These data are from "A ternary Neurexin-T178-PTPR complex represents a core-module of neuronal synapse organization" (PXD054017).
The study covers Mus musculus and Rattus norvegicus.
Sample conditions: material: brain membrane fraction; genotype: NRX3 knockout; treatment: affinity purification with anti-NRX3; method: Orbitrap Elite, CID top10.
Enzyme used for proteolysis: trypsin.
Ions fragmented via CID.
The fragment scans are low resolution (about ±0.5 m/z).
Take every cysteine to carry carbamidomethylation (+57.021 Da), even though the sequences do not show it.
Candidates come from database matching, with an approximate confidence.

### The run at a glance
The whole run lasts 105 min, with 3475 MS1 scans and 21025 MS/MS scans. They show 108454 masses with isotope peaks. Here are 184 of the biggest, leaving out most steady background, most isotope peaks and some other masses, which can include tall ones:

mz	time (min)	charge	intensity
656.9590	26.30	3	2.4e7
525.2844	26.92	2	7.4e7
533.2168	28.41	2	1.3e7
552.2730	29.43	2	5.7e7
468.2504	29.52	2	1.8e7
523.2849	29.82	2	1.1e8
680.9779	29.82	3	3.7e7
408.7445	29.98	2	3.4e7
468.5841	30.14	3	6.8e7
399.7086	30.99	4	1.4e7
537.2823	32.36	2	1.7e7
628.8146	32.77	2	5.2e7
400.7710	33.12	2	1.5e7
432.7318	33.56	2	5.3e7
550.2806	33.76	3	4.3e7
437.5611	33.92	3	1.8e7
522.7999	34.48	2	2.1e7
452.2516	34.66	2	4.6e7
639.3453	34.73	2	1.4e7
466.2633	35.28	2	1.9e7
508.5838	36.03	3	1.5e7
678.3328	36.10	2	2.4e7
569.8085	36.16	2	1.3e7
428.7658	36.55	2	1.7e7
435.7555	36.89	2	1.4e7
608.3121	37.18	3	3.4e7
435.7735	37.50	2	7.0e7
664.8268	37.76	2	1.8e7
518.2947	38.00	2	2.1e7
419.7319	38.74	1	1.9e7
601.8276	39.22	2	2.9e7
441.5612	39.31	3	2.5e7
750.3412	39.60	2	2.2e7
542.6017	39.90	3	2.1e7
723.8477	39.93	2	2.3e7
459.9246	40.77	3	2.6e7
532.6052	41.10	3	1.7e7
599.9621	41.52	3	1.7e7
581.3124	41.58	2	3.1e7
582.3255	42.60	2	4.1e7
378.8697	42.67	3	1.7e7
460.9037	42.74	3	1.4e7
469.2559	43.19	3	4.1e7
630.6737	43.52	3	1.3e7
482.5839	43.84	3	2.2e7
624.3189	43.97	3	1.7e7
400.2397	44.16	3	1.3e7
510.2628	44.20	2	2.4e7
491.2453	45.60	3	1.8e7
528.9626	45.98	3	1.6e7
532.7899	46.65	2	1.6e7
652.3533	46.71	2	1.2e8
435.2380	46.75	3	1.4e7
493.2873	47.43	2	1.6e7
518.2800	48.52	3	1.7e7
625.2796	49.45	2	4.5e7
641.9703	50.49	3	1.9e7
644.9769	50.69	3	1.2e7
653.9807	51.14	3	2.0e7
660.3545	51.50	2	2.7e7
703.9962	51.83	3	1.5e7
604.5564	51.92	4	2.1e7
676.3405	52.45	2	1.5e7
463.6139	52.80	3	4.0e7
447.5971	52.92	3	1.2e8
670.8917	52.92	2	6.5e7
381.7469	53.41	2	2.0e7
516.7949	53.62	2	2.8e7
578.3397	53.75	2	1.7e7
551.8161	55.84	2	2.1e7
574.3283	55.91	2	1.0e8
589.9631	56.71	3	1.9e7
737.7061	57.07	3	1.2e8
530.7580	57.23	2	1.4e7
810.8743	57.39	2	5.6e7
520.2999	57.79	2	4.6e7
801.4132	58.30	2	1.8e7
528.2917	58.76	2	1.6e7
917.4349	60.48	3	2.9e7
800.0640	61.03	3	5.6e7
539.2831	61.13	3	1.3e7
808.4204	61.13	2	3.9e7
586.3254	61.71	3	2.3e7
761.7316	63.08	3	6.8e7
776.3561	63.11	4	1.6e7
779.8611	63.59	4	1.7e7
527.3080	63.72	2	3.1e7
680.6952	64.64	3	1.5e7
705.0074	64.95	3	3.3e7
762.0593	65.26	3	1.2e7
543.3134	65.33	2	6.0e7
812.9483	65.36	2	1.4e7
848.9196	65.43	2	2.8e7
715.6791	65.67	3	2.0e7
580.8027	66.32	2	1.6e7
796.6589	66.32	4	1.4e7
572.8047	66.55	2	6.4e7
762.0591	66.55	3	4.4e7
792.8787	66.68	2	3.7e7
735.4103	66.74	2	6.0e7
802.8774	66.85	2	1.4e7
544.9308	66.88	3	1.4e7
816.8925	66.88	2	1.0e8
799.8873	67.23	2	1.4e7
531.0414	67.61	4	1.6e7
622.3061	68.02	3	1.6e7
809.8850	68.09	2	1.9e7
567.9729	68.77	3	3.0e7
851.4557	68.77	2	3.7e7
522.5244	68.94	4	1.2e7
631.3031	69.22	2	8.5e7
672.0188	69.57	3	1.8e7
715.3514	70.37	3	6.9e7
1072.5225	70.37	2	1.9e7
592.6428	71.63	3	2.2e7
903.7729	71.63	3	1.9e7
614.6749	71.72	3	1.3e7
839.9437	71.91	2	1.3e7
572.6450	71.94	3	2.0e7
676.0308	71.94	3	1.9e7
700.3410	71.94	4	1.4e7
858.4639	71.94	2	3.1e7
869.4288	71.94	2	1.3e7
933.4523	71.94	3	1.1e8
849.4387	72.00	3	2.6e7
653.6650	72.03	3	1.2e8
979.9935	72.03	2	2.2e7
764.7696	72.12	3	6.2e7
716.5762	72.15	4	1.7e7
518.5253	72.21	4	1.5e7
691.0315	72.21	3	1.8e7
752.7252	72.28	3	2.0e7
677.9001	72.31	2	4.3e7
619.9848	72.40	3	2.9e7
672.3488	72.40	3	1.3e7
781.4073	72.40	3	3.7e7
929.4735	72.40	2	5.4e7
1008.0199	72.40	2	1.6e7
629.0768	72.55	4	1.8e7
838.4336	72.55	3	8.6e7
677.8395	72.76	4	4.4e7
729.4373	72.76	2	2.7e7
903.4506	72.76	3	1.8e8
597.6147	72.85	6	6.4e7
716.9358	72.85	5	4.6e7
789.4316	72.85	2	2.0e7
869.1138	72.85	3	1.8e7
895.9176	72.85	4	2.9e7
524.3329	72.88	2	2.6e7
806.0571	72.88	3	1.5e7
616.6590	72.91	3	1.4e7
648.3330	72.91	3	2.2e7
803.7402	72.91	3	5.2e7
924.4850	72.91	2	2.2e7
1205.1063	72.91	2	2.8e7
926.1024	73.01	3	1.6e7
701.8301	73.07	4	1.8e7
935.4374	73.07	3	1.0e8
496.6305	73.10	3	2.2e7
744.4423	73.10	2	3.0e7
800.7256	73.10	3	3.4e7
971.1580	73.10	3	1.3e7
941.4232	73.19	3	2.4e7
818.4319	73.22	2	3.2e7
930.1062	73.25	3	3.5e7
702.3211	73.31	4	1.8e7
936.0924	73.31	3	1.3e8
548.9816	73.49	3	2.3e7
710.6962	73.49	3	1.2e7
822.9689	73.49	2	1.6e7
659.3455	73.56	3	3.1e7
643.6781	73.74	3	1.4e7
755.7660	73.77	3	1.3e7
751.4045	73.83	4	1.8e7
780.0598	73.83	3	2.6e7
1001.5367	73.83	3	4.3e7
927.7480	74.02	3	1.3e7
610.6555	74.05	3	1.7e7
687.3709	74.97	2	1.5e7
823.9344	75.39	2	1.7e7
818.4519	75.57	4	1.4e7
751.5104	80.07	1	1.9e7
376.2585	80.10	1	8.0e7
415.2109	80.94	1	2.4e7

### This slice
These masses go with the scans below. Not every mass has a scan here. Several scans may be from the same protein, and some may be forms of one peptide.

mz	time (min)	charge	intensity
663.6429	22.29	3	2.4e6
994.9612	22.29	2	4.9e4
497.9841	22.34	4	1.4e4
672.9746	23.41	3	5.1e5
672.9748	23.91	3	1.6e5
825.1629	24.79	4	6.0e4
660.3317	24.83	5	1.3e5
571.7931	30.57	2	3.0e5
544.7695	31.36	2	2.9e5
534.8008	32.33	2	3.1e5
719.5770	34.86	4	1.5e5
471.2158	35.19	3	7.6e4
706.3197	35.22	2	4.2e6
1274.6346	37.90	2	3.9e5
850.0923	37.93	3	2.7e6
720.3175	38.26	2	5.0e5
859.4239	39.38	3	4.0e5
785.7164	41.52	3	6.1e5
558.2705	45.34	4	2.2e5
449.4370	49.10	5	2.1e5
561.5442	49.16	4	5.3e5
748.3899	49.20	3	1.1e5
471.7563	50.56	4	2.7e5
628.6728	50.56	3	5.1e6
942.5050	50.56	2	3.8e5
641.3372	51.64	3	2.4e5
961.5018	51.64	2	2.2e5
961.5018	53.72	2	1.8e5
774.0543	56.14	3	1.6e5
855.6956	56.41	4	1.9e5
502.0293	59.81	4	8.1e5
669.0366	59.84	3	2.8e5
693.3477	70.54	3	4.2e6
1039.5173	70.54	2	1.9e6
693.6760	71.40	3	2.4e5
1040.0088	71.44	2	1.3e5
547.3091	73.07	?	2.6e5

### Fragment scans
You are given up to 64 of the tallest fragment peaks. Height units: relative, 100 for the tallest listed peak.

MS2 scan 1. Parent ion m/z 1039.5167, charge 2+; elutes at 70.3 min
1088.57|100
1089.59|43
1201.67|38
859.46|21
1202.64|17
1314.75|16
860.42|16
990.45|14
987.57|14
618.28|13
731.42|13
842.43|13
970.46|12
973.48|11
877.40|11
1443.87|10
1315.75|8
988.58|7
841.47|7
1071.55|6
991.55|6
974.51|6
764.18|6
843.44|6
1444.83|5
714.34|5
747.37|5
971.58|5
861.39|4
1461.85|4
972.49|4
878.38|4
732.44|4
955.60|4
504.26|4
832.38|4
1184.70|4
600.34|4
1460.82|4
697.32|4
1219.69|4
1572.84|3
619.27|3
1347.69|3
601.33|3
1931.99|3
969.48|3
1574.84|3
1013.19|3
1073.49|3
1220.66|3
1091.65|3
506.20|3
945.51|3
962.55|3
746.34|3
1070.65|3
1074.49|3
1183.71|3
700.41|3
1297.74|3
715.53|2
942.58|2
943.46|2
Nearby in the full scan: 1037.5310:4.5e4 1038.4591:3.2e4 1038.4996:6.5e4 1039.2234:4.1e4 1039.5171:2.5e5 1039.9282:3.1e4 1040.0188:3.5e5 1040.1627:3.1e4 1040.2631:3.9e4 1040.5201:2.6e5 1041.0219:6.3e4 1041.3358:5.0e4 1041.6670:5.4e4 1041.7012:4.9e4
Best hit: YLNDEELITQQLNDLEK
Estimated confidence: 0.99
Fragment ions:
y4: 504.26
b4: 506.20
y5-H2O: 600.34
y5 or b5-NH3: 618.28
y6-NH3: 714.34
y6-NH3 isotope: 715.53
y6: 731.42
y6 isotope: 732.44
b6-H2O: 746.34
b6-NH3: 747.37
b6: 764.18
y7-H2O: 841.47
y7-NH3: 842.43
y7-NH3 isotope: 843.44
y7: 859.46
b7: 877.40
b7 isotope: 878.38
a8: 962.55
y8-H2O: 969.48
y8-NH3: 970.46
y8-NH3 isotope: 971.58
b8-NH3: 973.48
b8-NH3 isotope: 974.51
y8: 987.57
y8 isotope: 988.58
b8: 990.45
b8 isotope: 991.55
y9-H2O: 1070.65
y9-NH3: 1071.55
b9-H2O: 1073.49
y9: 1088.57
y9 isotope: 1089.59
b9: 1091.65
y10-H2O: 1183.71
y10-NH3: 1184.70
y10: 1201.67
y10 isotope: 1202.64
b10: 1219.69
b10 isotope: 1220.66
y11-NH3: 1297.74
y11: 1314.75
y11 isotope: 1315.75
b11: 1347.69
y12: 1443.87
y12 isotope: 1444.83
b12: 1460.82
y13: 1572.84
b13: 1574.84
b16: 1931.99

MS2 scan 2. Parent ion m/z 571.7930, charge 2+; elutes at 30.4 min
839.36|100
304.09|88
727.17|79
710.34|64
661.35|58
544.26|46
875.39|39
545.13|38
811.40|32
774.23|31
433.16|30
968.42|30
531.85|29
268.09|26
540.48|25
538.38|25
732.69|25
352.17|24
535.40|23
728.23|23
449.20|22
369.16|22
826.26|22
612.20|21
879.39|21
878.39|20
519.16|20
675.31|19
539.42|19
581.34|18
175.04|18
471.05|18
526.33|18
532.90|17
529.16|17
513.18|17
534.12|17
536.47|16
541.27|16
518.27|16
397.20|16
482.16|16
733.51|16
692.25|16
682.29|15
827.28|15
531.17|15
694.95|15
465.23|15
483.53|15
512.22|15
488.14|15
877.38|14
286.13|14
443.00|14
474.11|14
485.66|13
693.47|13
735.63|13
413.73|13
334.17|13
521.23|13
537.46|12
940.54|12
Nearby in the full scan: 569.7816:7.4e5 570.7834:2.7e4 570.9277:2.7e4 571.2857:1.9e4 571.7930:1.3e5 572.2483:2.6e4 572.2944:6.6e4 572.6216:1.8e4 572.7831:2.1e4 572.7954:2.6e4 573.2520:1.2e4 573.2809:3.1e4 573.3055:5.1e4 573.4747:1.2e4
Best hit: [-17.0265]-QRTLVEEER
Estimated confidence: 0.99
Fragment ions:
y1: 175.04
b2: 268.09
y2-H2O: 286.13
y2: 304.09
b3-NH3: 352.17
b3: 369.16
y3: 433.16
b4-NH3: 465.23
b4: 482.16
b5: 581.34
y5: 661.35
b6-H2O: 692.25
b6: 710.34
y6: 774.23
b7: 839.36
y7: 875.39
b8: 968.42

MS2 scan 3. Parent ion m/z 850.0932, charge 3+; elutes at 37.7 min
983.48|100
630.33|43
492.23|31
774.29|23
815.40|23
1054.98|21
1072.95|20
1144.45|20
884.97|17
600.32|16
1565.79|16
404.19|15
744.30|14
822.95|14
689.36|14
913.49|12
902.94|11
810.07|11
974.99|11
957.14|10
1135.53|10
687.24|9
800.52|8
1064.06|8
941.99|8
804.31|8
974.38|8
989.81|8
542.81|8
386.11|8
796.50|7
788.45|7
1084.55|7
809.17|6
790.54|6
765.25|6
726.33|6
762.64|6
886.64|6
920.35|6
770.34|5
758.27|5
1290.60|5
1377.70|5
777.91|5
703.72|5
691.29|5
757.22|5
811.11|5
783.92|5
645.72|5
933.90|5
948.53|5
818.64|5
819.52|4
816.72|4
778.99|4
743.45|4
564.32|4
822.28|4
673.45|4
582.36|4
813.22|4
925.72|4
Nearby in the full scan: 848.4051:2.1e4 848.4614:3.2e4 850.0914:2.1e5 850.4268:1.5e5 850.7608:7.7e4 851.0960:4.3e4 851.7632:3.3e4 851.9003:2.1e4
Best hit: SSGATPVSGPPPPSASSTPAGQPTAVSR
Estimated confidence: 0.90
Fragment ions:
b5-H2O: 386.11
b5: 404.19
y10^2: 492.23
y11^2: 542.81
b7: 600.32
y6: 630.33
b15^2: 645.72
b8: 687.24
b16^2: 689.36
b9-H2O: 726.33
b9: 744.30
y7: 758.27
b18-H2O^2: 774.29
y8: 815.40
b19-H2O^2: 822.95
y19^2: 902.94
b11-H2O: 920.35
y21^2: 974.99
y10: 983.48
y23-H2O^2: 1064.06
y23^2: 1072.95
y11: 1084.55
b26-H2O^2 or b26-NH3^2: 1135.53
b26^2: 1144.45
b15: 1290.60
b16: 1377.70
b18: 1565.79

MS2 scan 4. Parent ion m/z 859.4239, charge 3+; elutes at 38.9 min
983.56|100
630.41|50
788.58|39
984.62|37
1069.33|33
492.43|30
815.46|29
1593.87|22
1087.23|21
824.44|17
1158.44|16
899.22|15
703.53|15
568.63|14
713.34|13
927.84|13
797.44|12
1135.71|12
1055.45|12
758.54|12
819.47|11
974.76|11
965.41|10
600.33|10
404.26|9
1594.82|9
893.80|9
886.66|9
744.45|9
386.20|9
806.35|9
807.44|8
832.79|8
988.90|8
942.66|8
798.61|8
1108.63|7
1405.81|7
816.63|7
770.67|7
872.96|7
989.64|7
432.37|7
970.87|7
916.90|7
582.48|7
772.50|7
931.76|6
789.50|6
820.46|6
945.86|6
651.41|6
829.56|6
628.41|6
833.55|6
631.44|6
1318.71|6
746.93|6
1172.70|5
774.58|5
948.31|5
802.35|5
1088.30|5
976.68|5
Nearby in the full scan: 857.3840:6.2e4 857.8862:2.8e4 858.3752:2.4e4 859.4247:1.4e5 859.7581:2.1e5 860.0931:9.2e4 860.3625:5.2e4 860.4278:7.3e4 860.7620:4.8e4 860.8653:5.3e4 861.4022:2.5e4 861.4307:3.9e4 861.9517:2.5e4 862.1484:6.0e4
Against scan 3, this peptide measures about 27.99 Da heavier. Shared peaks include that scan's b5, b7, b9, y6, y7, y8, y10 and y10^2. Moved by the same mass, divided by the ion's charge: that scan's b15 to 1318.71, b16 to 1405.81, b16^2 to 703.53, b18 to 1593.87, b26^2 to 1158.44.
Best hit: SSGATPVSGPPPPS[+27.9949]ASSTPAGQPTAVSR
Estimated confidence: 0.60
Lower-ranked matches: SSGATPVSGPPPPSAS[+27.9949]STPAGQPTAVSR, 0.15
These differ only in where the modification sits.
Fragment ions for the first candidate:
b5-H2O: 386.20
b5: 404.26
y4: 432.37
y10^2: 492.43
b7: 600.33
y6: 630.41
y6 isotope: 631.44
b16^2: 703.53
b9: 744.45
b17^2: 746.93
y7: 758.54
b18-H2O^2: 788.58
b18^2 or y8-H2O: 797.44
y8: 815.46
y8 isotope: 816.63
b10-NH3: 824.44
y9: 886.66
y19^2: 916.90
y10: 983.56
y10 isotope: 984.62
y21^2: 988.90
y23^2: 1087.23
b25^2: 1108.63
b26^2: 1158.44
b15: 1318.71
b16: 1405.81
b18: 1593.87
b18 isotope: 1594.82

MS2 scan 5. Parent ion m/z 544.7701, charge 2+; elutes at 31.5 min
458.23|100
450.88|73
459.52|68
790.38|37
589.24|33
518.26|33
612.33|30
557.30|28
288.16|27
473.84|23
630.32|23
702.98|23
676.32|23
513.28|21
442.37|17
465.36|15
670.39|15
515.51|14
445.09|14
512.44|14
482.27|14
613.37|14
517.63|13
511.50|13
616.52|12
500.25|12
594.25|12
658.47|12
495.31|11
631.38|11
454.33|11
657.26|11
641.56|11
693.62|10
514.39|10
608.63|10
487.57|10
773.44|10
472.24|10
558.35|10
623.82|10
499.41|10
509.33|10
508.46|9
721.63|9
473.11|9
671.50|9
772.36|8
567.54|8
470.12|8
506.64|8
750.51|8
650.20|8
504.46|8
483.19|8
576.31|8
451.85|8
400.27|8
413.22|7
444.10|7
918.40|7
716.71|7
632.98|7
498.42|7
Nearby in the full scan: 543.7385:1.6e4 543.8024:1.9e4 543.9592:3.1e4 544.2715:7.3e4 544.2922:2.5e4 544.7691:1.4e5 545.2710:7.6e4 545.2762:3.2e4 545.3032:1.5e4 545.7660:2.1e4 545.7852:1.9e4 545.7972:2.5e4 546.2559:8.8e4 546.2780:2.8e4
Best hit: GLQNSAS[+27.9949]DLR
Estimated confidence: 0.85
Fragment ions:
y2: 288.16
b4: 413.22
y8-H2O^2: 450.88
y8^2: 459.52
b5-H2O: 482.27
b5: 500.25
y4: 518.26
y5: 589.24
y6: 676.32
y7-H2O: 772.36
y7: 790.38
y8: 918.40

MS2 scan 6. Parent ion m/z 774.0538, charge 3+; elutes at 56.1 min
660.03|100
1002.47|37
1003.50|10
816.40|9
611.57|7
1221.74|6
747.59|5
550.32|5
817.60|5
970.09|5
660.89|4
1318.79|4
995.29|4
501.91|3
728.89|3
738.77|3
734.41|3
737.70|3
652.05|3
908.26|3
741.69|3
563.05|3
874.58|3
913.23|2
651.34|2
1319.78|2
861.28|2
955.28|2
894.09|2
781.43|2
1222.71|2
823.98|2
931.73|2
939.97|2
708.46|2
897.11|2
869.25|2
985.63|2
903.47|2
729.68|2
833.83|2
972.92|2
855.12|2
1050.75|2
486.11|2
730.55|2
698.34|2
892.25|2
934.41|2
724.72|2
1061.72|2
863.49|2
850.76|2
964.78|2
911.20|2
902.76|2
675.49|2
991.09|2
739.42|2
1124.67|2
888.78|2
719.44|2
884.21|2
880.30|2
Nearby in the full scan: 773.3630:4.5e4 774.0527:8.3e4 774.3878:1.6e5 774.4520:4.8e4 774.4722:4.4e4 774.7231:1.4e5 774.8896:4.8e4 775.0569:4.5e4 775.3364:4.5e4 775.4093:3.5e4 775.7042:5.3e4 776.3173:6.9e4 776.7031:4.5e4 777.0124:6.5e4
Best hit: RQVDEGMWPPPNNLLNQSPK
Estimated confidence: 0.99
Fragment ions:
b8^2: 501.91
b9^2: 550.32
y10^2: 563.05
y11^2: 611.57
y12^2: 660.03
y7-H2O: 781.43
b7: 816.40
b15^2: 874.58
b16^2: 931.73
b8: 1002.47
b8 isotope: 1003.50
y10: 1124.67
y11: 1221.74
y11 isotope: 1222.71
y12: 1318.79
y12 isotope: 1319.78

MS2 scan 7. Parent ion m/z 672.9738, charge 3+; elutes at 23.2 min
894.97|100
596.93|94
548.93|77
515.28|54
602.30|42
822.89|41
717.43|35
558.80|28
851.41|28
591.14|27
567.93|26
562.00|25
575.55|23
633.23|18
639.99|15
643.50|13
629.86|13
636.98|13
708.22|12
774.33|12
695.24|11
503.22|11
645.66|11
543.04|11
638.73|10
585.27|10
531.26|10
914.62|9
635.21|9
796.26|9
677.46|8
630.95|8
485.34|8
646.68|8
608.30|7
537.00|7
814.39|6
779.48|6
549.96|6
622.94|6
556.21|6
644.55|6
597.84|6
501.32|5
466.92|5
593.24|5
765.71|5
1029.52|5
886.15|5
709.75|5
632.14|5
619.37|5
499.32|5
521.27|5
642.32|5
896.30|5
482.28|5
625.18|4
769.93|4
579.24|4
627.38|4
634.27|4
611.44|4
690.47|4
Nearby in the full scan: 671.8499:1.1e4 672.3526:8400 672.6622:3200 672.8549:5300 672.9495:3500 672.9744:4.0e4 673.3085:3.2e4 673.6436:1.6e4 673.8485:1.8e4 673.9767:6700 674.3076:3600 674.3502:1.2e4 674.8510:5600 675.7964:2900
Best hit: EVSGPNETSSPGS[+27.9949]EKPSGSR
Estimated confidence: 0.35
Lower-ranked matches: EVSGPNETSSPGSEKPSGS[+27.9949]R, 0.25; EVSGPNETSSPGSEKPS[+27.9949]GSR, 0.25
These differ only in where the modification sits.
Fragment ions for the first candidate:
y5: 503.22
y10^2: 515.28
y16^3: 548.93
y11^2: 558.80
y18^3: 596.93
y12^2: 602.30
b7-H2O: 695.24
y14^2: 717.43
y15^2: 774.33
b8-H2O: 796.26
b8: 814.39
y16^2: 822.89
y17^2: 851.41
y18^2: 894.97
y10: 1029.52

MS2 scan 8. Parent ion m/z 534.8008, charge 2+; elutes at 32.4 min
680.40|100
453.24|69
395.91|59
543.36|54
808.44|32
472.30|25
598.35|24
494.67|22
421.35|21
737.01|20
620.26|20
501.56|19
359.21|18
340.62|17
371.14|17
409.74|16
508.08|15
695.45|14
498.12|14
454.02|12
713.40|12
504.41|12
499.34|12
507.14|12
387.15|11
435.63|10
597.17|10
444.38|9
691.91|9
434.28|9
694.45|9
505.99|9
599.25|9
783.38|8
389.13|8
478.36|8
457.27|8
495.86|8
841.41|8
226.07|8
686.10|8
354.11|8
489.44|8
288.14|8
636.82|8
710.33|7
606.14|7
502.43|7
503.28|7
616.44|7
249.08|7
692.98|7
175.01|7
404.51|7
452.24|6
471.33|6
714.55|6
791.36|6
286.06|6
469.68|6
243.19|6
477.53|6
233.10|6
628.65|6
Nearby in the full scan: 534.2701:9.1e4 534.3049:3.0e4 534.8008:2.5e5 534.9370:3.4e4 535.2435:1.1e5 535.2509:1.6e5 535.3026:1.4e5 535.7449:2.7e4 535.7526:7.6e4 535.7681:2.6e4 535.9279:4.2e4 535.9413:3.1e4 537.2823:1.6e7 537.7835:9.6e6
Best hit: YPQHALALR
Estimated confidence: 0.99
Fragment ions:
y1: 175.01
a2: 233.10
b2-H2O: 243.19
y2: 288.14
y3: 359.21
b3-H2O: 371.14
b3: 389.13
y8^2: 453.24
y4: 472.30
y5: 543.36
b5: 597.17
y6: 680.40
b6: 710.33
y7-NH3: 791.36
y7: 808.44

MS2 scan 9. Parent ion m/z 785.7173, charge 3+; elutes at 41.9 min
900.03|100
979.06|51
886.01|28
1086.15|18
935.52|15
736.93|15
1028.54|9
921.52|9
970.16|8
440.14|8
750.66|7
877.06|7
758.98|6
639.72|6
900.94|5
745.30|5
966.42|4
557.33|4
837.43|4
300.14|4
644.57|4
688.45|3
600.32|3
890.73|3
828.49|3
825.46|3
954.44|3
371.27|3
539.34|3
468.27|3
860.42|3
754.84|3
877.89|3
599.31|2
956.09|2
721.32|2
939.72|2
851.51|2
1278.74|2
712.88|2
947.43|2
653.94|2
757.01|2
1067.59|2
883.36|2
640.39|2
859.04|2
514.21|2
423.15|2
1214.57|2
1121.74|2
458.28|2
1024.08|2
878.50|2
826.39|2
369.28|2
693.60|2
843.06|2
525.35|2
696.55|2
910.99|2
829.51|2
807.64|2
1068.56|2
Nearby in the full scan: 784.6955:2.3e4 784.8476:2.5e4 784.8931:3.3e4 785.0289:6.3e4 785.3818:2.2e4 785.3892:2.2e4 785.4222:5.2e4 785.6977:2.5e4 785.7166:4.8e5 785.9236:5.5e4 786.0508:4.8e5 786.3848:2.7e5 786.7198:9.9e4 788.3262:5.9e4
Best hit: LADVSAPS[+27.9949]GGPPPPHSPYSGPPSR
Estimated confidence: 0.75
Fragment ions:
b3: 300.14
a4: 371.27
b5-H2O: 468.27
b6: 557.33
y6: 600.32
y12^2: 639.72
y13^2: 688.45
y14^2: 736.93
y7-H2O: 745.30
y17^2: 851.51
y8: 860.42
y18^2: 900.03
y19^2: 935.52
y9: 947.43
y20-H2O^2: 970.16
y20^2: 979.06
y21^2: 1028.54
y22^2: 1086.15
y12: 1278.74

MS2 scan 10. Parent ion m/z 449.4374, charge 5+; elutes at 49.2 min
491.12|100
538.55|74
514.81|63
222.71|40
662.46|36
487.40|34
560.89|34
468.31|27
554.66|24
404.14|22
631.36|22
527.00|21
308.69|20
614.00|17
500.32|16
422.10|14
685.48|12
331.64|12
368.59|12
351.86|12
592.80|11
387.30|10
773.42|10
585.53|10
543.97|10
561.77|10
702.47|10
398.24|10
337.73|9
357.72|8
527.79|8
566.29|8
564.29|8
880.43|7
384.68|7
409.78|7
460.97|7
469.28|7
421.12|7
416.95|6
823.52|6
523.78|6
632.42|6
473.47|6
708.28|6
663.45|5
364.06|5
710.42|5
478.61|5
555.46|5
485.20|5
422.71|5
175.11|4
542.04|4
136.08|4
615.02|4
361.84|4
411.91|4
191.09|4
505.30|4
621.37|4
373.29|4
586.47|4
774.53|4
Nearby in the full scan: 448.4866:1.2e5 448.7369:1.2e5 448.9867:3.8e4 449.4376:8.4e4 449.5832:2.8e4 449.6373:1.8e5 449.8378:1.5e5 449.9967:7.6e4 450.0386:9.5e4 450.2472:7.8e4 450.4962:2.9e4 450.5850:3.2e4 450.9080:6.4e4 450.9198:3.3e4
Best hit: KEPLYAAFPGSHLTN[+0.9840]GDLRR
Estimated confidence: 0.95
Fragment ions:
imm(Y): 136.08
y1: 175.11
y3^2: 222.71
y5^2: 308.69
b6^2: 351.86
b7^2: 387.30
b4: 468.31
b4 isotope: 469.28
y13^3: 491.12
y14^3: 514.81
y10^2: 585.53
y16^3: 592.80
y11^2: 614.00
b5: 631.36
b5 isotope: 632.42
y12^2: 662.46
b6: 702.47
b7: 773.42
b7 isotope: 774.53

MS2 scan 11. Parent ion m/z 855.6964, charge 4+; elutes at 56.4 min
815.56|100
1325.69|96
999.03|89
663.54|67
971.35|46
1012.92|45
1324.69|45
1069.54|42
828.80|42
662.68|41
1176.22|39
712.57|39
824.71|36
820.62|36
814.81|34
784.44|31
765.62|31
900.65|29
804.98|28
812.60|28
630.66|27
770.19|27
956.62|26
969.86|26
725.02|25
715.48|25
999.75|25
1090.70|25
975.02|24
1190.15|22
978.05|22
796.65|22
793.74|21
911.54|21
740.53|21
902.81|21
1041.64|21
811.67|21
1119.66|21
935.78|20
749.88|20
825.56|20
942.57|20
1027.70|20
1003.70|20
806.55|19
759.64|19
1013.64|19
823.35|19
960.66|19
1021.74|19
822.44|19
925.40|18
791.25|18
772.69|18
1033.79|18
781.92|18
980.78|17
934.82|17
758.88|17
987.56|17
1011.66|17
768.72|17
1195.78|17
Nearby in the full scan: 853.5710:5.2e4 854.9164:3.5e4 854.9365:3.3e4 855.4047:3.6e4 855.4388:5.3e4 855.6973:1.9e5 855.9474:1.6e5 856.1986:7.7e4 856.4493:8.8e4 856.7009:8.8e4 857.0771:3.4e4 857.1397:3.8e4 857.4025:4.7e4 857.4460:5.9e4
Best hit: RLNNLSPASHLASSSPPPGLPSGLPSGLPS[+27.9949]GSPSR
Estimated confidence: 0.10
Lower-ranked matches: RLNNLSPASHLASSSPPPGLPSGLPSGLPSGS[+27.9949]PSR, 0.10; RLNNLSPASHLASSSPPPGLPSGLPSGLPSGSPS[+27.9949]R, 0.10
These differ only in where the modification sits.
Fragment ions for the first candidate:
y15^2: 712.57
y7: 715.48
b14^2: 725.02
b24^3: 784.44
b19^2: 942.57
b20^2: 999.03
y32^3: 1012.92
y11: 1069.54
b10: 1090.70
b23^2: 1119.66
b24^2: 1176.22

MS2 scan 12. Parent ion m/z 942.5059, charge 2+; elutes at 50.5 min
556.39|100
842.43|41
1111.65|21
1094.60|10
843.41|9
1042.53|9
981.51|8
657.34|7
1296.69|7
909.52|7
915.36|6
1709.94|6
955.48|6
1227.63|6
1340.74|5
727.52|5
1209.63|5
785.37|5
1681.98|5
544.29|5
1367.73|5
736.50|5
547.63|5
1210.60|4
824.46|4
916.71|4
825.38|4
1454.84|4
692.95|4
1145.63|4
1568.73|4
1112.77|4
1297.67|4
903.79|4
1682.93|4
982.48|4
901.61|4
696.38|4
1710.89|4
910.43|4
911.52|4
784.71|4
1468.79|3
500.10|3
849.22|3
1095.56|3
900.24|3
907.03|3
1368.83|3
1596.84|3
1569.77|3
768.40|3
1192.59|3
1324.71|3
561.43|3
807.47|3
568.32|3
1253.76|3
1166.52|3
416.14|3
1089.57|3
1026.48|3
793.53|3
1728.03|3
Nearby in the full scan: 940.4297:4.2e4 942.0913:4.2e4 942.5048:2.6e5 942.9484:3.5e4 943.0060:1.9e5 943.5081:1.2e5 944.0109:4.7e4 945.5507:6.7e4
Best hit: GLQNSASDLRGQLQQLR
Estimated confidence: 0.99
Fragment ions:
y3: 416.14
y4: 544.29
y9^2: 556.39
y5: 657.34
y12^2: 692.95
y13^2: 736.50
y6-NH3: 768.40
y6: 785.37
y14^2: 793.53
y7-H2O: 824.46
y7: 842.43
y7 isotope: 843.41
y8-NH3: 981.51
y8-NH3 isotope: 982.48
b10: 1042.53
y9-NH3: 1094.60
y9-NH3 isotope: 1095.56
y9: 1111.65
y9 isotope: 1112.77
b12: 1227.63
y11-NH3: 1296.69
y11-NH3 isotope: 1297.67
b13: 1340.74
y12-NH3: 1367.73
y12-NH3 isotope: 1368.83
y13-NH3: 1454.84
b14: 1468.79
b15: 1596.84
b16: 1709.94
b16 isotope: 1710.89

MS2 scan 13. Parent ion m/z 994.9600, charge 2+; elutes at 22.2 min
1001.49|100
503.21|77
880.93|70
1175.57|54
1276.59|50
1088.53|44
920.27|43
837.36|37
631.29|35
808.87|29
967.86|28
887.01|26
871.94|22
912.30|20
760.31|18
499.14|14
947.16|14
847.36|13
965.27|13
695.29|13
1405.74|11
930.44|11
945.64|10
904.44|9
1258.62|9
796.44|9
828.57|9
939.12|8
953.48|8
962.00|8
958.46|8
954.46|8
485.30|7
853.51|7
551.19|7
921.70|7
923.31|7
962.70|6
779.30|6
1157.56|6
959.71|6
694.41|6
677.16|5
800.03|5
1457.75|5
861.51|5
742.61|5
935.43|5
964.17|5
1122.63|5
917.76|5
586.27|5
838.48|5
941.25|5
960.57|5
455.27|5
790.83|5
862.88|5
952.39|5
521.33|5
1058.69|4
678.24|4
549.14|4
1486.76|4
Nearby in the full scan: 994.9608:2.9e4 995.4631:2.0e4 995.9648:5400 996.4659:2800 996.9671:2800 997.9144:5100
Best hit: EVSGPNETSSPGSEKPSGSR
Estimated confidence: 0.99
Fragment ions:
y5-H2O: 485.30
y5: 503.21
y6: 631.29
b7-H2O: 695.29
y7 or y15^2: 760.31
b8-H2O: 796.44
y16^2: 808.87
y17-H2O^2: 828.57
y17^2: 837.36
y8: 847.36
y18-H2O^2: 871.94
y18^2: 880.93
y9: 904.44
y19^2: 930.44
y10: 1001.49
y11: 1088.53
y12-H2O: 1157.56
y12: 1175.57
y13-H2O: 1258.62
y13: 1276.59
y14: 1405.74
b15: 1486.76

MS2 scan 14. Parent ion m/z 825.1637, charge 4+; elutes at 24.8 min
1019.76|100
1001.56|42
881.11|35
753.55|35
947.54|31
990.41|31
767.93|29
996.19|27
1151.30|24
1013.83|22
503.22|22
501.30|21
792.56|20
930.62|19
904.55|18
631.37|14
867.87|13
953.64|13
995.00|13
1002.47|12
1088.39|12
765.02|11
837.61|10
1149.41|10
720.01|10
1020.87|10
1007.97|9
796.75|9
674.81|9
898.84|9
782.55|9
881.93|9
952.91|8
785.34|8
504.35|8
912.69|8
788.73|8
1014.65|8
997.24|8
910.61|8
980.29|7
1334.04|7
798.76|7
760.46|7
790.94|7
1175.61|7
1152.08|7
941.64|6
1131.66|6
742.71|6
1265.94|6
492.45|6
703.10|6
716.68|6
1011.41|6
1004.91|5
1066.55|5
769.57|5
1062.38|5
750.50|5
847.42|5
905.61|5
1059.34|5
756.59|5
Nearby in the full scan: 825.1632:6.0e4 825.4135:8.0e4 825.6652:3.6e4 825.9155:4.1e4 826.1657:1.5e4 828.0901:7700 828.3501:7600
Relative to scan 13, this peptide measures about 1308.72 Da heavier. The peaks in common include that scan's y8, y9, y10, y11, y12, y17^2, y18^2 and y19^2.
Best hit: IQAQQQATKPSKEVSGPNETSSPGSEKPSGSR
Estimated confidence: 0.99
Fragment ions:
y10^2: 501.30
y5: 503.22
y5 isotope: 504.35
y6: 631.37
b19^3: 674.81
b13^2: 720.01
b7-H2O: 750.50
y23^3: 767.93
b14^2: 769.57
y17^2: 837.61
y8: 847.42
y26^3: 867.87
y18^2: 881.11
y9: 904.55
y9 isotope: 905.61
y19^2: 930.62
y20^2: 995.00
y29^3: 996.19
y10: 1001.56
y10 isotope: 1002.47
b19^2: 1011.41
y30^3: 1019.76
y21^2: 1059.34
y11: 1088.39
b22^2: 1149.41
y23^2: 1151.30
y12: 1175.61
y25^2: 1265.94
b26^2: 1334.04

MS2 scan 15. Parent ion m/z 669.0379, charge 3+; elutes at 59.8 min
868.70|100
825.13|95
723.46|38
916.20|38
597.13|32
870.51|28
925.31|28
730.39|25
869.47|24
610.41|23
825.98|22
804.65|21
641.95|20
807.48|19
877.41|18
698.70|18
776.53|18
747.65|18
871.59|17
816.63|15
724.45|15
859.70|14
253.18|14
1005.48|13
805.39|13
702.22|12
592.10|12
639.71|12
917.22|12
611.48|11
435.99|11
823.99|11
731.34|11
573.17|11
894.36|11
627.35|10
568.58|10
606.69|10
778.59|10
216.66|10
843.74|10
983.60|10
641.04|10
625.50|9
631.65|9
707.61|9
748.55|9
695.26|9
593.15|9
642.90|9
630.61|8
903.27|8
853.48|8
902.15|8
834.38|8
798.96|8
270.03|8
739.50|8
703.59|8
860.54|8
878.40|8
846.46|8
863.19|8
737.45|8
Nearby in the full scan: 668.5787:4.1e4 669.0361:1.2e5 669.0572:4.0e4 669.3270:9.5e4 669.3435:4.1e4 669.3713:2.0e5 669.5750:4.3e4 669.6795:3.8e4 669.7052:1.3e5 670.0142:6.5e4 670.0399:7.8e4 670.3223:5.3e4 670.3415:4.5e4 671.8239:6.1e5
Best hit: LRSPGVLFLQFGEETRR
Estimated confidence: 0.99
Fragment ions:
b2-NH3: 253.18
b8^2: 435.99
y9^2: 568.58
b6: 610.41
b6 isotope: 611.48
y10^2: 641.95
y11^2: 698.70
b7: 723.46
b7 isotope: 724.45
y6-NH3: 730.39
y6-NH3 isotope: 731.34
y13^2: 776.53
y14^2: 825.13
y15^2: 868.70
b8: 870.51
b8 isotope: 871.59
y7-NH3: 877.41
y7-NH3 isotope: 878.40
y7: 894.36
b16^2: 916.20
b9: 983.60

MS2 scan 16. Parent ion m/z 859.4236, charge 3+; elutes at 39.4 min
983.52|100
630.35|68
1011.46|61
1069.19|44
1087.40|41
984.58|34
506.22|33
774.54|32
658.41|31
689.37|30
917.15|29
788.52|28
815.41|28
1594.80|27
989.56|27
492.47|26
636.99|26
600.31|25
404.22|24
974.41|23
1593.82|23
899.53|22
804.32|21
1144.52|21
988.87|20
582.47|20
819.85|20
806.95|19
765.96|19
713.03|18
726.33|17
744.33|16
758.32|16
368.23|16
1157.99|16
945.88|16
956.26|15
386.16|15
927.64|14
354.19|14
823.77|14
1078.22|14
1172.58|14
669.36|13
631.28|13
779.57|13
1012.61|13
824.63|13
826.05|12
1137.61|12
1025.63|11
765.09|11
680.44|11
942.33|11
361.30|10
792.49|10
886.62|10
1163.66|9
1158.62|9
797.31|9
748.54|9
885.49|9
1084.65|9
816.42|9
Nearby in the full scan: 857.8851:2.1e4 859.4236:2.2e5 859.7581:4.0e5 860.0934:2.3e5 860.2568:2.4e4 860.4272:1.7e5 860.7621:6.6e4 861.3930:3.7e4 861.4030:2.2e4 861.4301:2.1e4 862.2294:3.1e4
Best hit: SSGATPVSGPPPPSASS[+27.9949]TPAGQPTAVSR
Estimated confidence: 0.20
Lower-ranked matches: SSGATPVSGPPPPS[+27.9949]ASSTPAGQPTAVSR, 0.05; SSGATPVSGPPPPSAS[+27.9949]STPAGQPTAVSR, 0.05
These differ only in where the modification sits.
Fragment ions for the first candidate:
y3: 361.30
b5-H2O: 386.16
b5: 404.22
y10^2: 492.47
b7: 600.31
y6: 630.35
y6 isotope: 631.28
b15-H2O^2: 636.99
b8-H2O: 669.36
b16-H2O^2: 680.44
b16^2: 689.37
b9-H2O: 726.33
b9: 744.33
y7: 758.32
b18-H2O^2: 788.52
y8: 815.41
y8 isotope: 816.42
y17^2: 819.85
y9: 886.62
y19^2: 917.15
y10: 983.52
y10 isotope: 984.58
y21^2: 988.87
y23-H2O^2: 1078.22
y11: 1084.65
y23^2: 1087.40
y24^2: 1137.61
b26^2: 1157.99
b18: 1593.82
b18 isotope: 1594.80

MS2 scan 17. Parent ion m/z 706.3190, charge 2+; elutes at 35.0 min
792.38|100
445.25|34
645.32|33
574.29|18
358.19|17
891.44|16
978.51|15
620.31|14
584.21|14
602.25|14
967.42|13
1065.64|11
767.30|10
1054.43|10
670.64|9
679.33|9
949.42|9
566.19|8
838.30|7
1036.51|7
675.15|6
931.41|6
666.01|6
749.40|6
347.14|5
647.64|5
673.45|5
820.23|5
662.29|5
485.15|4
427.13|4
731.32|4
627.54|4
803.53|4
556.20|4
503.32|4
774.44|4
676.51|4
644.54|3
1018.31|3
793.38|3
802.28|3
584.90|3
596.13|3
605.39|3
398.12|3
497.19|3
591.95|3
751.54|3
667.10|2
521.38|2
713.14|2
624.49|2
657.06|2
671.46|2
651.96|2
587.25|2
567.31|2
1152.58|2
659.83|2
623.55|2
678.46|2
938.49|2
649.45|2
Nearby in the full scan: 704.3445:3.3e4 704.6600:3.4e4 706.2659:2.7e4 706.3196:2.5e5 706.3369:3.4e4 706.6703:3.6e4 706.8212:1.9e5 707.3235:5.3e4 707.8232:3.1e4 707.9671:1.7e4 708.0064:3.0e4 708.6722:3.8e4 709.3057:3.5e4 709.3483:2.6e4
Best hit: DSGSSSVFAESPGGK
Estimated confidence: 0.99
Fragment ions:
b4: 347.14
y4: 358.19
y5: 445.25
y6: 574.29
b7-H2O: 602.25
b7: 620.31
y7: 645.32
b8-H2O: 749.40
b8: 767.30
y8-H2O: 774.44
y8: 792.38
y8 isotope: 793.38
b9: 838.30
y9: 891.44
b10-H2O: 949.42
b10: 967.42
y10: 978.51
b11-H2O: 1036.51
b11: 1054.43
y11: 1065.64
y12: 1152.58

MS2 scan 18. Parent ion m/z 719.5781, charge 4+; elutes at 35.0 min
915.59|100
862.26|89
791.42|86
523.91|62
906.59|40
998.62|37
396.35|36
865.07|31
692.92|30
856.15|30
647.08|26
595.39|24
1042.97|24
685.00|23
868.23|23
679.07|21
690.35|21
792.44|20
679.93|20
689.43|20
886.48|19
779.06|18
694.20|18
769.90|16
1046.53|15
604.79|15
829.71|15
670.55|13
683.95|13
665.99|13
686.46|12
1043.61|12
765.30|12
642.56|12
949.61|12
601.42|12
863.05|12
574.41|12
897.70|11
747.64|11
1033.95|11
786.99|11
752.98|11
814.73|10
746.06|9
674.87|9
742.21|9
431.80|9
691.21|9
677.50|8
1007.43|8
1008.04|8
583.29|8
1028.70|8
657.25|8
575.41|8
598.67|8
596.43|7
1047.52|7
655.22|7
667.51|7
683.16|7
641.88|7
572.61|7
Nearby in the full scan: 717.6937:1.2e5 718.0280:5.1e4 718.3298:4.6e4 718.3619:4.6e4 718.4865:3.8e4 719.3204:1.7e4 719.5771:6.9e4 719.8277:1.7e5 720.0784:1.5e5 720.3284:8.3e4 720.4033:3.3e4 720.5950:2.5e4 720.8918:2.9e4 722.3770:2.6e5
Best hit: GSEPETPSEKVEGSN[+0.9840]GAATPSAPVCGSGSK
Estimated confidence: 0.60
Fragment ions:
y8^2: 396.35
y11^2: 523.91
b6-H2O: 583.29
y6: 595.39
y6 isotope: 596.43
b6: 601.42
y7: 694.20
b15^2: 765.30
y8: 791.42
y8 isotope: 792.44
y9: 862.26
b18^2: 865.07
y19^2 or y27^3: 868.23
b19-H2O^2: 906.59
b19^2: 915.59
y10: 949.61
b21-H2O^2: 998.62
b21^2: 1007.43
b22^2: 1042.97
y11: 1046.53
y11 isotope: 1047.52

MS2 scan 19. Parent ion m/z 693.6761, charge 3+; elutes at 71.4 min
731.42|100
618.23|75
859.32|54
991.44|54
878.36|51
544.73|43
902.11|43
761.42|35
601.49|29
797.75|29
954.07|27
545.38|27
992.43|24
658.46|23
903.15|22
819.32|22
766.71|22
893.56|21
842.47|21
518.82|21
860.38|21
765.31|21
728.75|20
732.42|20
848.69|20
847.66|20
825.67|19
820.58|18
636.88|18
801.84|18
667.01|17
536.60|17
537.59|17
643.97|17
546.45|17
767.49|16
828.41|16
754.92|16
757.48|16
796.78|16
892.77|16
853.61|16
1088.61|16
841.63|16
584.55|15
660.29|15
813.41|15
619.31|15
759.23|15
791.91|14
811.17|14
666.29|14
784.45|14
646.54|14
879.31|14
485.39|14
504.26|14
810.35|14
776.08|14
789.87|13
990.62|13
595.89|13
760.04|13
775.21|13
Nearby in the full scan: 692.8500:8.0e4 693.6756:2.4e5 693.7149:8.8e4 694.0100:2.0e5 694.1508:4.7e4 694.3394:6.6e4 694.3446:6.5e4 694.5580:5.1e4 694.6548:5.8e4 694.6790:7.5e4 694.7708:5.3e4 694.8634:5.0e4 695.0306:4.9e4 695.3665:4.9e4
Compared with scan 1, this peptide measures about 0.99 Da heavier. The peaks in common include that scan's y4, y6, y7 and y9.
Best hit: YLN[+0.9840]DEELITQQLNDLEK
Estimated confidence: 0.90
Fragment ions:
y4: 504.26
y9^2: 544.73
y10^2: 601.49
y5: 618.23
y5 isotope: 619.31
y6: 731.42
y6 isotope: 732.42
b6: 765.31
y7: 859.32
b7: 878.36
b7 isotope: 879.31
y15^2: 902.11
b8: 991.44
b8 isotope: 992.43
y9: 1088.61

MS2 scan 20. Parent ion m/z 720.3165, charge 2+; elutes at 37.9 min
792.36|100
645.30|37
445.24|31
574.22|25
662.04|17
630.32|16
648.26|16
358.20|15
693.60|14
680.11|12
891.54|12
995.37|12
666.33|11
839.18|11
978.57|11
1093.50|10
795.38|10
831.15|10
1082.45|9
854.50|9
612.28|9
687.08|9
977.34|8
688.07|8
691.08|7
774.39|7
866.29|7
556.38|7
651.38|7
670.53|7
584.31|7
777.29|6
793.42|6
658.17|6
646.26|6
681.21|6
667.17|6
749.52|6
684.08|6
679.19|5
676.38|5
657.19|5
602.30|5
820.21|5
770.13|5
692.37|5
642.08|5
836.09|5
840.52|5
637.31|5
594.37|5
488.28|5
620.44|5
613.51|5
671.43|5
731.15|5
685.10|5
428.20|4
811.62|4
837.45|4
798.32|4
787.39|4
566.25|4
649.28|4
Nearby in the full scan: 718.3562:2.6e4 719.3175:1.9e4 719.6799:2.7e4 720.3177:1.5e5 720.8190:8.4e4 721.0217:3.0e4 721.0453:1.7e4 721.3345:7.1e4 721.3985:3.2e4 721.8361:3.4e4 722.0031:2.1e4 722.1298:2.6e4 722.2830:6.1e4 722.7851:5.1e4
Compared with scan 17, this peptide measures about 28.00 Da heavier. The peaks in common include that scan's y4, y5, y6, y7, y8, y9 and y10. Moved by the same mass: scan 17's b7 to 648.26, b8 to 795.38, b9 to 866.29, b10 to 995.37, b11 to 1082.45.
Best hit: DSGSS[+27.9949]SVFAESPGGK
Estimated confidence: 0.50
Lower-ranked matches: DSGSSS[+27.9949]VFAESPGGK, 0.15; DSGS[+27.9949]SSVFAESPGGK, 0.10; DS[+27.9949]GSSSVFAESPGGK, 0.10
These differ only in where the modification sits.
Fragment ions for the first candidate:
y4: 358.20
y5-NH3: 428.20
y5: 445.24
y6: 574.22
b7-H2O: 630.32
y7: 645.30
y7 isotope: 646.26
b7: 648.26
b7 isotope: 649.28
y8-H2O: 774.39
b8-H2O: 777.29
y8: 792.36
y8 isotope: 793.42
b8: 795.38
b9: 866.29
y9: 891.54
b10-H2O: 977.34
y10: 978.57
b10: 995.37
b11: 1082.45
y11: 1093.50

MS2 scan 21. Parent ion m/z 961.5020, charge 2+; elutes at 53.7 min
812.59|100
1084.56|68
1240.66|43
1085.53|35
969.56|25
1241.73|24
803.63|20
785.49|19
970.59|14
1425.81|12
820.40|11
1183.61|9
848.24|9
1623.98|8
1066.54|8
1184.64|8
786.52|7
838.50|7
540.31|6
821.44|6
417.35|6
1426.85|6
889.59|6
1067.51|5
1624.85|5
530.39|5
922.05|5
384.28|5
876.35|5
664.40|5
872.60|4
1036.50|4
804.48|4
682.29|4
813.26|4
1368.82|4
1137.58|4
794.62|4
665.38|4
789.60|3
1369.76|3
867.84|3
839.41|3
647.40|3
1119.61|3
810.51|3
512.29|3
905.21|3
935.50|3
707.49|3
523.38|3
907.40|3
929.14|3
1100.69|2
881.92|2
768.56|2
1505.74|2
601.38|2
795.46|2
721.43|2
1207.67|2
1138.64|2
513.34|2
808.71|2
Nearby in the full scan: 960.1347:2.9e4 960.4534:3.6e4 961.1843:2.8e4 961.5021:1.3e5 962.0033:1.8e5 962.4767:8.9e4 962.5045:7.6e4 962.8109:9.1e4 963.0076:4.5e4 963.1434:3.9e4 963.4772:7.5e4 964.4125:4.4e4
Best hit: LGGAPTGQGVS[+27.9949]PSPSAILER
Estimated confidence: 0.90
Fragment ions:
y3: 417.35
y4-H2O: 512.29
y4: 530.39
y5: 601.38
b8-H2O: 664.40
b8: 682.29
b9-H2O: 721.43
y7: 785.49
y7 isotope: 786.52
y16-H2O^2: 803.63
a10: 810.51
y16^2: 812.59
b10-H2O: 820.40
b10: 838.50
b10 isotope: 839.41
y17^2: 848.24
y8: 872.60
b11-H2O: 935.50
y9: 969.56
y9 isotope: 970.59
y10-H2O: 1066.54
y10: 1084.56
y10 isotope: 1085.53
b13-H2O: 1119.61
b13: 1137.58
b13 isotope: 1138.64
y11: 1183.61
y11 isotope: 1184.64
y12: 1240.66
y12 isotope: 1241.73
y13: 1368.82
y13 isotope: 1369.76
y14: 1425.81
y14 isotope: 1426.85
b17: 1505.74
y16: 1623.98
y16 isotope: 1624.85

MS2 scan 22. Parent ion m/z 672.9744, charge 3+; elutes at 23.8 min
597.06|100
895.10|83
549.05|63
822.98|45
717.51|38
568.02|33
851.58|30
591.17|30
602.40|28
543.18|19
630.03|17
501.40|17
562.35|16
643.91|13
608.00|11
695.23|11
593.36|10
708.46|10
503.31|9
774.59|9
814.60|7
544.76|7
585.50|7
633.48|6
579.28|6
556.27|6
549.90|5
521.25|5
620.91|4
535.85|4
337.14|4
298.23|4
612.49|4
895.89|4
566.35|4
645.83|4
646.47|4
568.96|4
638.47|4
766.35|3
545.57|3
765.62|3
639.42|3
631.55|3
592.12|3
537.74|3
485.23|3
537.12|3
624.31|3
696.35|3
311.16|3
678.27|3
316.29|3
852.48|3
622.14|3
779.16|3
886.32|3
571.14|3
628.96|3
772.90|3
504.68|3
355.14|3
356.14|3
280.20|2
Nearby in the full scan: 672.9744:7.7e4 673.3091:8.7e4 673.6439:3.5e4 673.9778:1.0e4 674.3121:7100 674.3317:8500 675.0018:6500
Best hit: EVSGPNETS[+27.9949]SPGSEKPSGSR
Estimated confidence: 0.30
Fragment ions:
y10^2: 501.40
y5: 503.31
y16^3: 549.05
y17^3: 568.02
y12-H2O^2: 593.36
y18^3: 597.06
y12^2: 602.40
y13-H2O^2: 643.91
b7-H2O: 695.23
y14-H2O^2: 708.46
y14^2: 717.51
y15^2: 774.59
y16^2: 822.98
y17^2: 851.58
y18^2: 895.10

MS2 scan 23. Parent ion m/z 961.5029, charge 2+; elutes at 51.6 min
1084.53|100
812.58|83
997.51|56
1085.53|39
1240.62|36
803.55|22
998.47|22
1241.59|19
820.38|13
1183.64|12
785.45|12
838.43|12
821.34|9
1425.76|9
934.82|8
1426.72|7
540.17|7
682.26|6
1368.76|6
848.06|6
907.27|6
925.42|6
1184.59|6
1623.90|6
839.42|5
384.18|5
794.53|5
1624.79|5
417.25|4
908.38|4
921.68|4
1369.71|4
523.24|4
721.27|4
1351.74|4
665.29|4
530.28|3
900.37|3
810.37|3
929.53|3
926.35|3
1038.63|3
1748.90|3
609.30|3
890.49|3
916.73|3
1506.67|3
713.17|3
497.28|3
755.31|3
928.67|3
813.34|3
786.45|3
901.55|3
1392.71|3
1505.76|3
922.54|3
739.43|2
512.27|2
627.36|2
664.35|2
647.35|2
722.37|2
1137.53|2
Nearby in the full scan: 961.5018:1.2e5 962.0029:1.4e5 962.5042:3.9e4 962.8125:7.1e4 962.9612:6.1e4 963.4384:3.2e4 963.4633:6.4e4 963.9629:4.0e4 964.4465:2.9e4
The same precursor as scan 21, but 2 min earlier. A modification may sit on another residue here, which would move the fragments between the two sites. Recurring here: scan 21's y10, y11, y12, y13, y14, y16, y16^2 and y17^2.
Best hit: LGGAPTGQGVSPS[+27.9949]PSAILER
Estimated confidence: 0.85
Fragment ions:
y3: 417.25
b6: 497.28
y4-H2O: 512.27
y4: 530.28
b8-H2O: 664.35
b8-NH3: 665.29
b8: 682.26
b9-H2O: 721.27
b9: 739.43
y7: 785.45
y7 isotope: 786.45
y16-H2O^2: 803.55
y16^2: 812.58
b10-H2O: 820.38
b10: 838.43
b10 isotope: 839.42
y17^2: 848.06
y8: 900.37
y8 isotope: 901.55
b11: 925.42
b11 isotope: 926.35
y9: 997.51
y9 isotope: 998.47
y10: 1084.53
y10 isotope: 1085.53
b13: 1137.53
y11: 1183.64
y11 isotope: 1184.59
y12: 1240.62
y12 isotope: 1241.59
y13-NH3: 1351.74
y13: 1368.76
y13 isotope: 1369.71
b16: 1392.71
y14: 1425.76
y14 isotope: 1426.72
b17: 1505.76
b17 isotope: 1506.67
y16: 1623.90
y16 isotope: 1624.79

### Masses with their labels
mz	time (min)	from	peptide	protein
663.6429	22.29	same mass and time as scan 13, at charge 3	EVSGPNETSSPGSEKPSGSR	Srcin1
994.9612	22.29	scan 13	EVSGPNETSSPGSEKPSGSR	Srcin1
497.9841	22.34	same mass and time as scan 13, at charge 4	EVSGPNETSSPGSEKPSGSR	Srcin1
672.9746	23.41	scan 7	EVSGPNETSSPGS[+27.9949]EKPSGSR (site uncertain)	Srcin1
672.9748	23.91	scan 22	EVSGPNETS[+27.9949]SPGSEKPSGSR (only a guess)	Srcin1, if the peptide is right
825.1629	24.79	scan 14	IQAQQQATKPSKEVSGPNETSSPGSEKPSGSR	Srcin1
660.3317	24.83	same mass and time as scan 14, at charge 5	IQAQQQATKPSKEVSGPNETSSPGSEKPSGSR	Srcin1
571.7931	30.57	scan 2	[-17.0265]-QRTLVEEER	Srcin1
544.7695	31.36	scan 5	GLQNSAS[+27.9949]DLR	Srcin1
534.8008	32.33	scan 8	YPQHALALR	Srcin1
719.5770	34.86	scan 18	GSEPETPSEKVEGSN[+0.9840]GAATPSAPVCGSGSK (uncertain)	Srcin1, if the peptide is right
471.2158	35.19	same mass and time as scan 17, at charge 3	DSGSSSVFAESPGGK	Srcin1
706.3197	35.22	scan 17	DSGSSSVFAESPGGK	Srcin1
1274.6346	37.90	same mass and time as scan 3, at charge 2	SSGATPVSGPPPPSASSTPAGQPTAVSR	Srcin1
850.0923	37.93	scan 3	SSGATPVSGPPPPSASSTPAGQPTAVSR	Srcin1
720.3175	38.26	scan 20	DSGSS[+27.9949]SVFAESPGGK (site uncertain)	Srcin1
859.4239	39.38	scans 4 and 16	SSGATPVSGPPPPS[+27.9949]ASSTPAGQPTAVSR (uncertain)	Srcin1, if the peptide is right
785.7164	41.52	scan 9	LADVSAPS[+27.9949]GGPPPPHSPYSGPPSR (uncertain)	Srcin1, if the peptide is right
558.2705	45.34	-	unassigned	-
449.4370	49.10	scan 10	KEPLYAAFPGSHLTN[+0.9840]GDLRR	Srcin1
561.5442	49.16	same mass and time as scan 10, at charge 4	KEPLYAAFPGSHLTN[+0.9840]GDLRR	Srcin1
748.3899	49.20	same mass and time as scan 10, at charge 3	KEPLYAAFPGSHLTN[+0.9840]GDLRR	Srcin1
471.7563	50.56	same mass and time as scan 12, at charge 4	GLQNSASDLRGQLQQLR	Srcin1
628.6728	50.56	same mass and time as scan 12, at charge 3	GLQNSASDLRGQLQQLR	Srcin1
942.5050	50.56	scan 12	GLQNSASDLRGQLQQLR	Srcin1
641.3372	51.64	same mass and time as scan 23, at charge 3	LGGAPTGQGVSPS[+27.9949]PSAILER	Srcin1
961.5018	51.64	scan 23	LGGAPTGQGVSPS[+27.9949]PSAILER	Srcin1
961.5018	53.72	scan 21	LGGAPTGQGVS[+27.9949]PSPSAILER	Srcin1
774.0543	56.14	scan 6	RQVDEGMWPPPNNLLNQSPK	Srcin1
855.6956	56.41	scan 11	RLNNLSPASHLASSSPPPGLPSGLPSGLPS[+27.9949]GSPSR (only a guess)	Srcin1, if the peptide is right
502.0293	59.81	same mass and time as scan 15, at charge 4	LRSPGVLFLQFGEETRR	Srcin1
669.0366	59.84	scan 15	LRSPGVLFLQFGEETRR	Srcin1
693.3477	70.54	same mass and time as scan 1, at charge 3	YLNDEELITQQLNDLEK	Srcin1
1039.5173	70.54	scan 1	YLNDEELITQQLNDLEK	Srcin1
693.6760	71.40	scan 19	YLN[+0.9840]DEELITQQLNDLEK	Srcin1
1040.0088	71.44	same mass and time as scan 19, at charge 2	YLN[+0.9840]DEELITQQLNDLEK	Srcin1
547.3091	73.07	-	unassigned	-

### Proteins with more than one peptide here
- Scans 1, 2, 3, 5, 6, 7, 8, 10, 12, 13, 14, 15, 17, 19, 20, 21 and 23: 13 peptides of SRC kinase signaling inhibitor 1 (Srcin1, Q9QWI6, Mus musculus). These scans cover residues 125-133, 245-261, 328-347, 420-439, 578-592, 687-714, 723-739, 778-786, 789-805, 894-913 and 1201-1232 of its 1250 residues. Scans 4, 9, 11, 16, 18 and 22 may belong here too.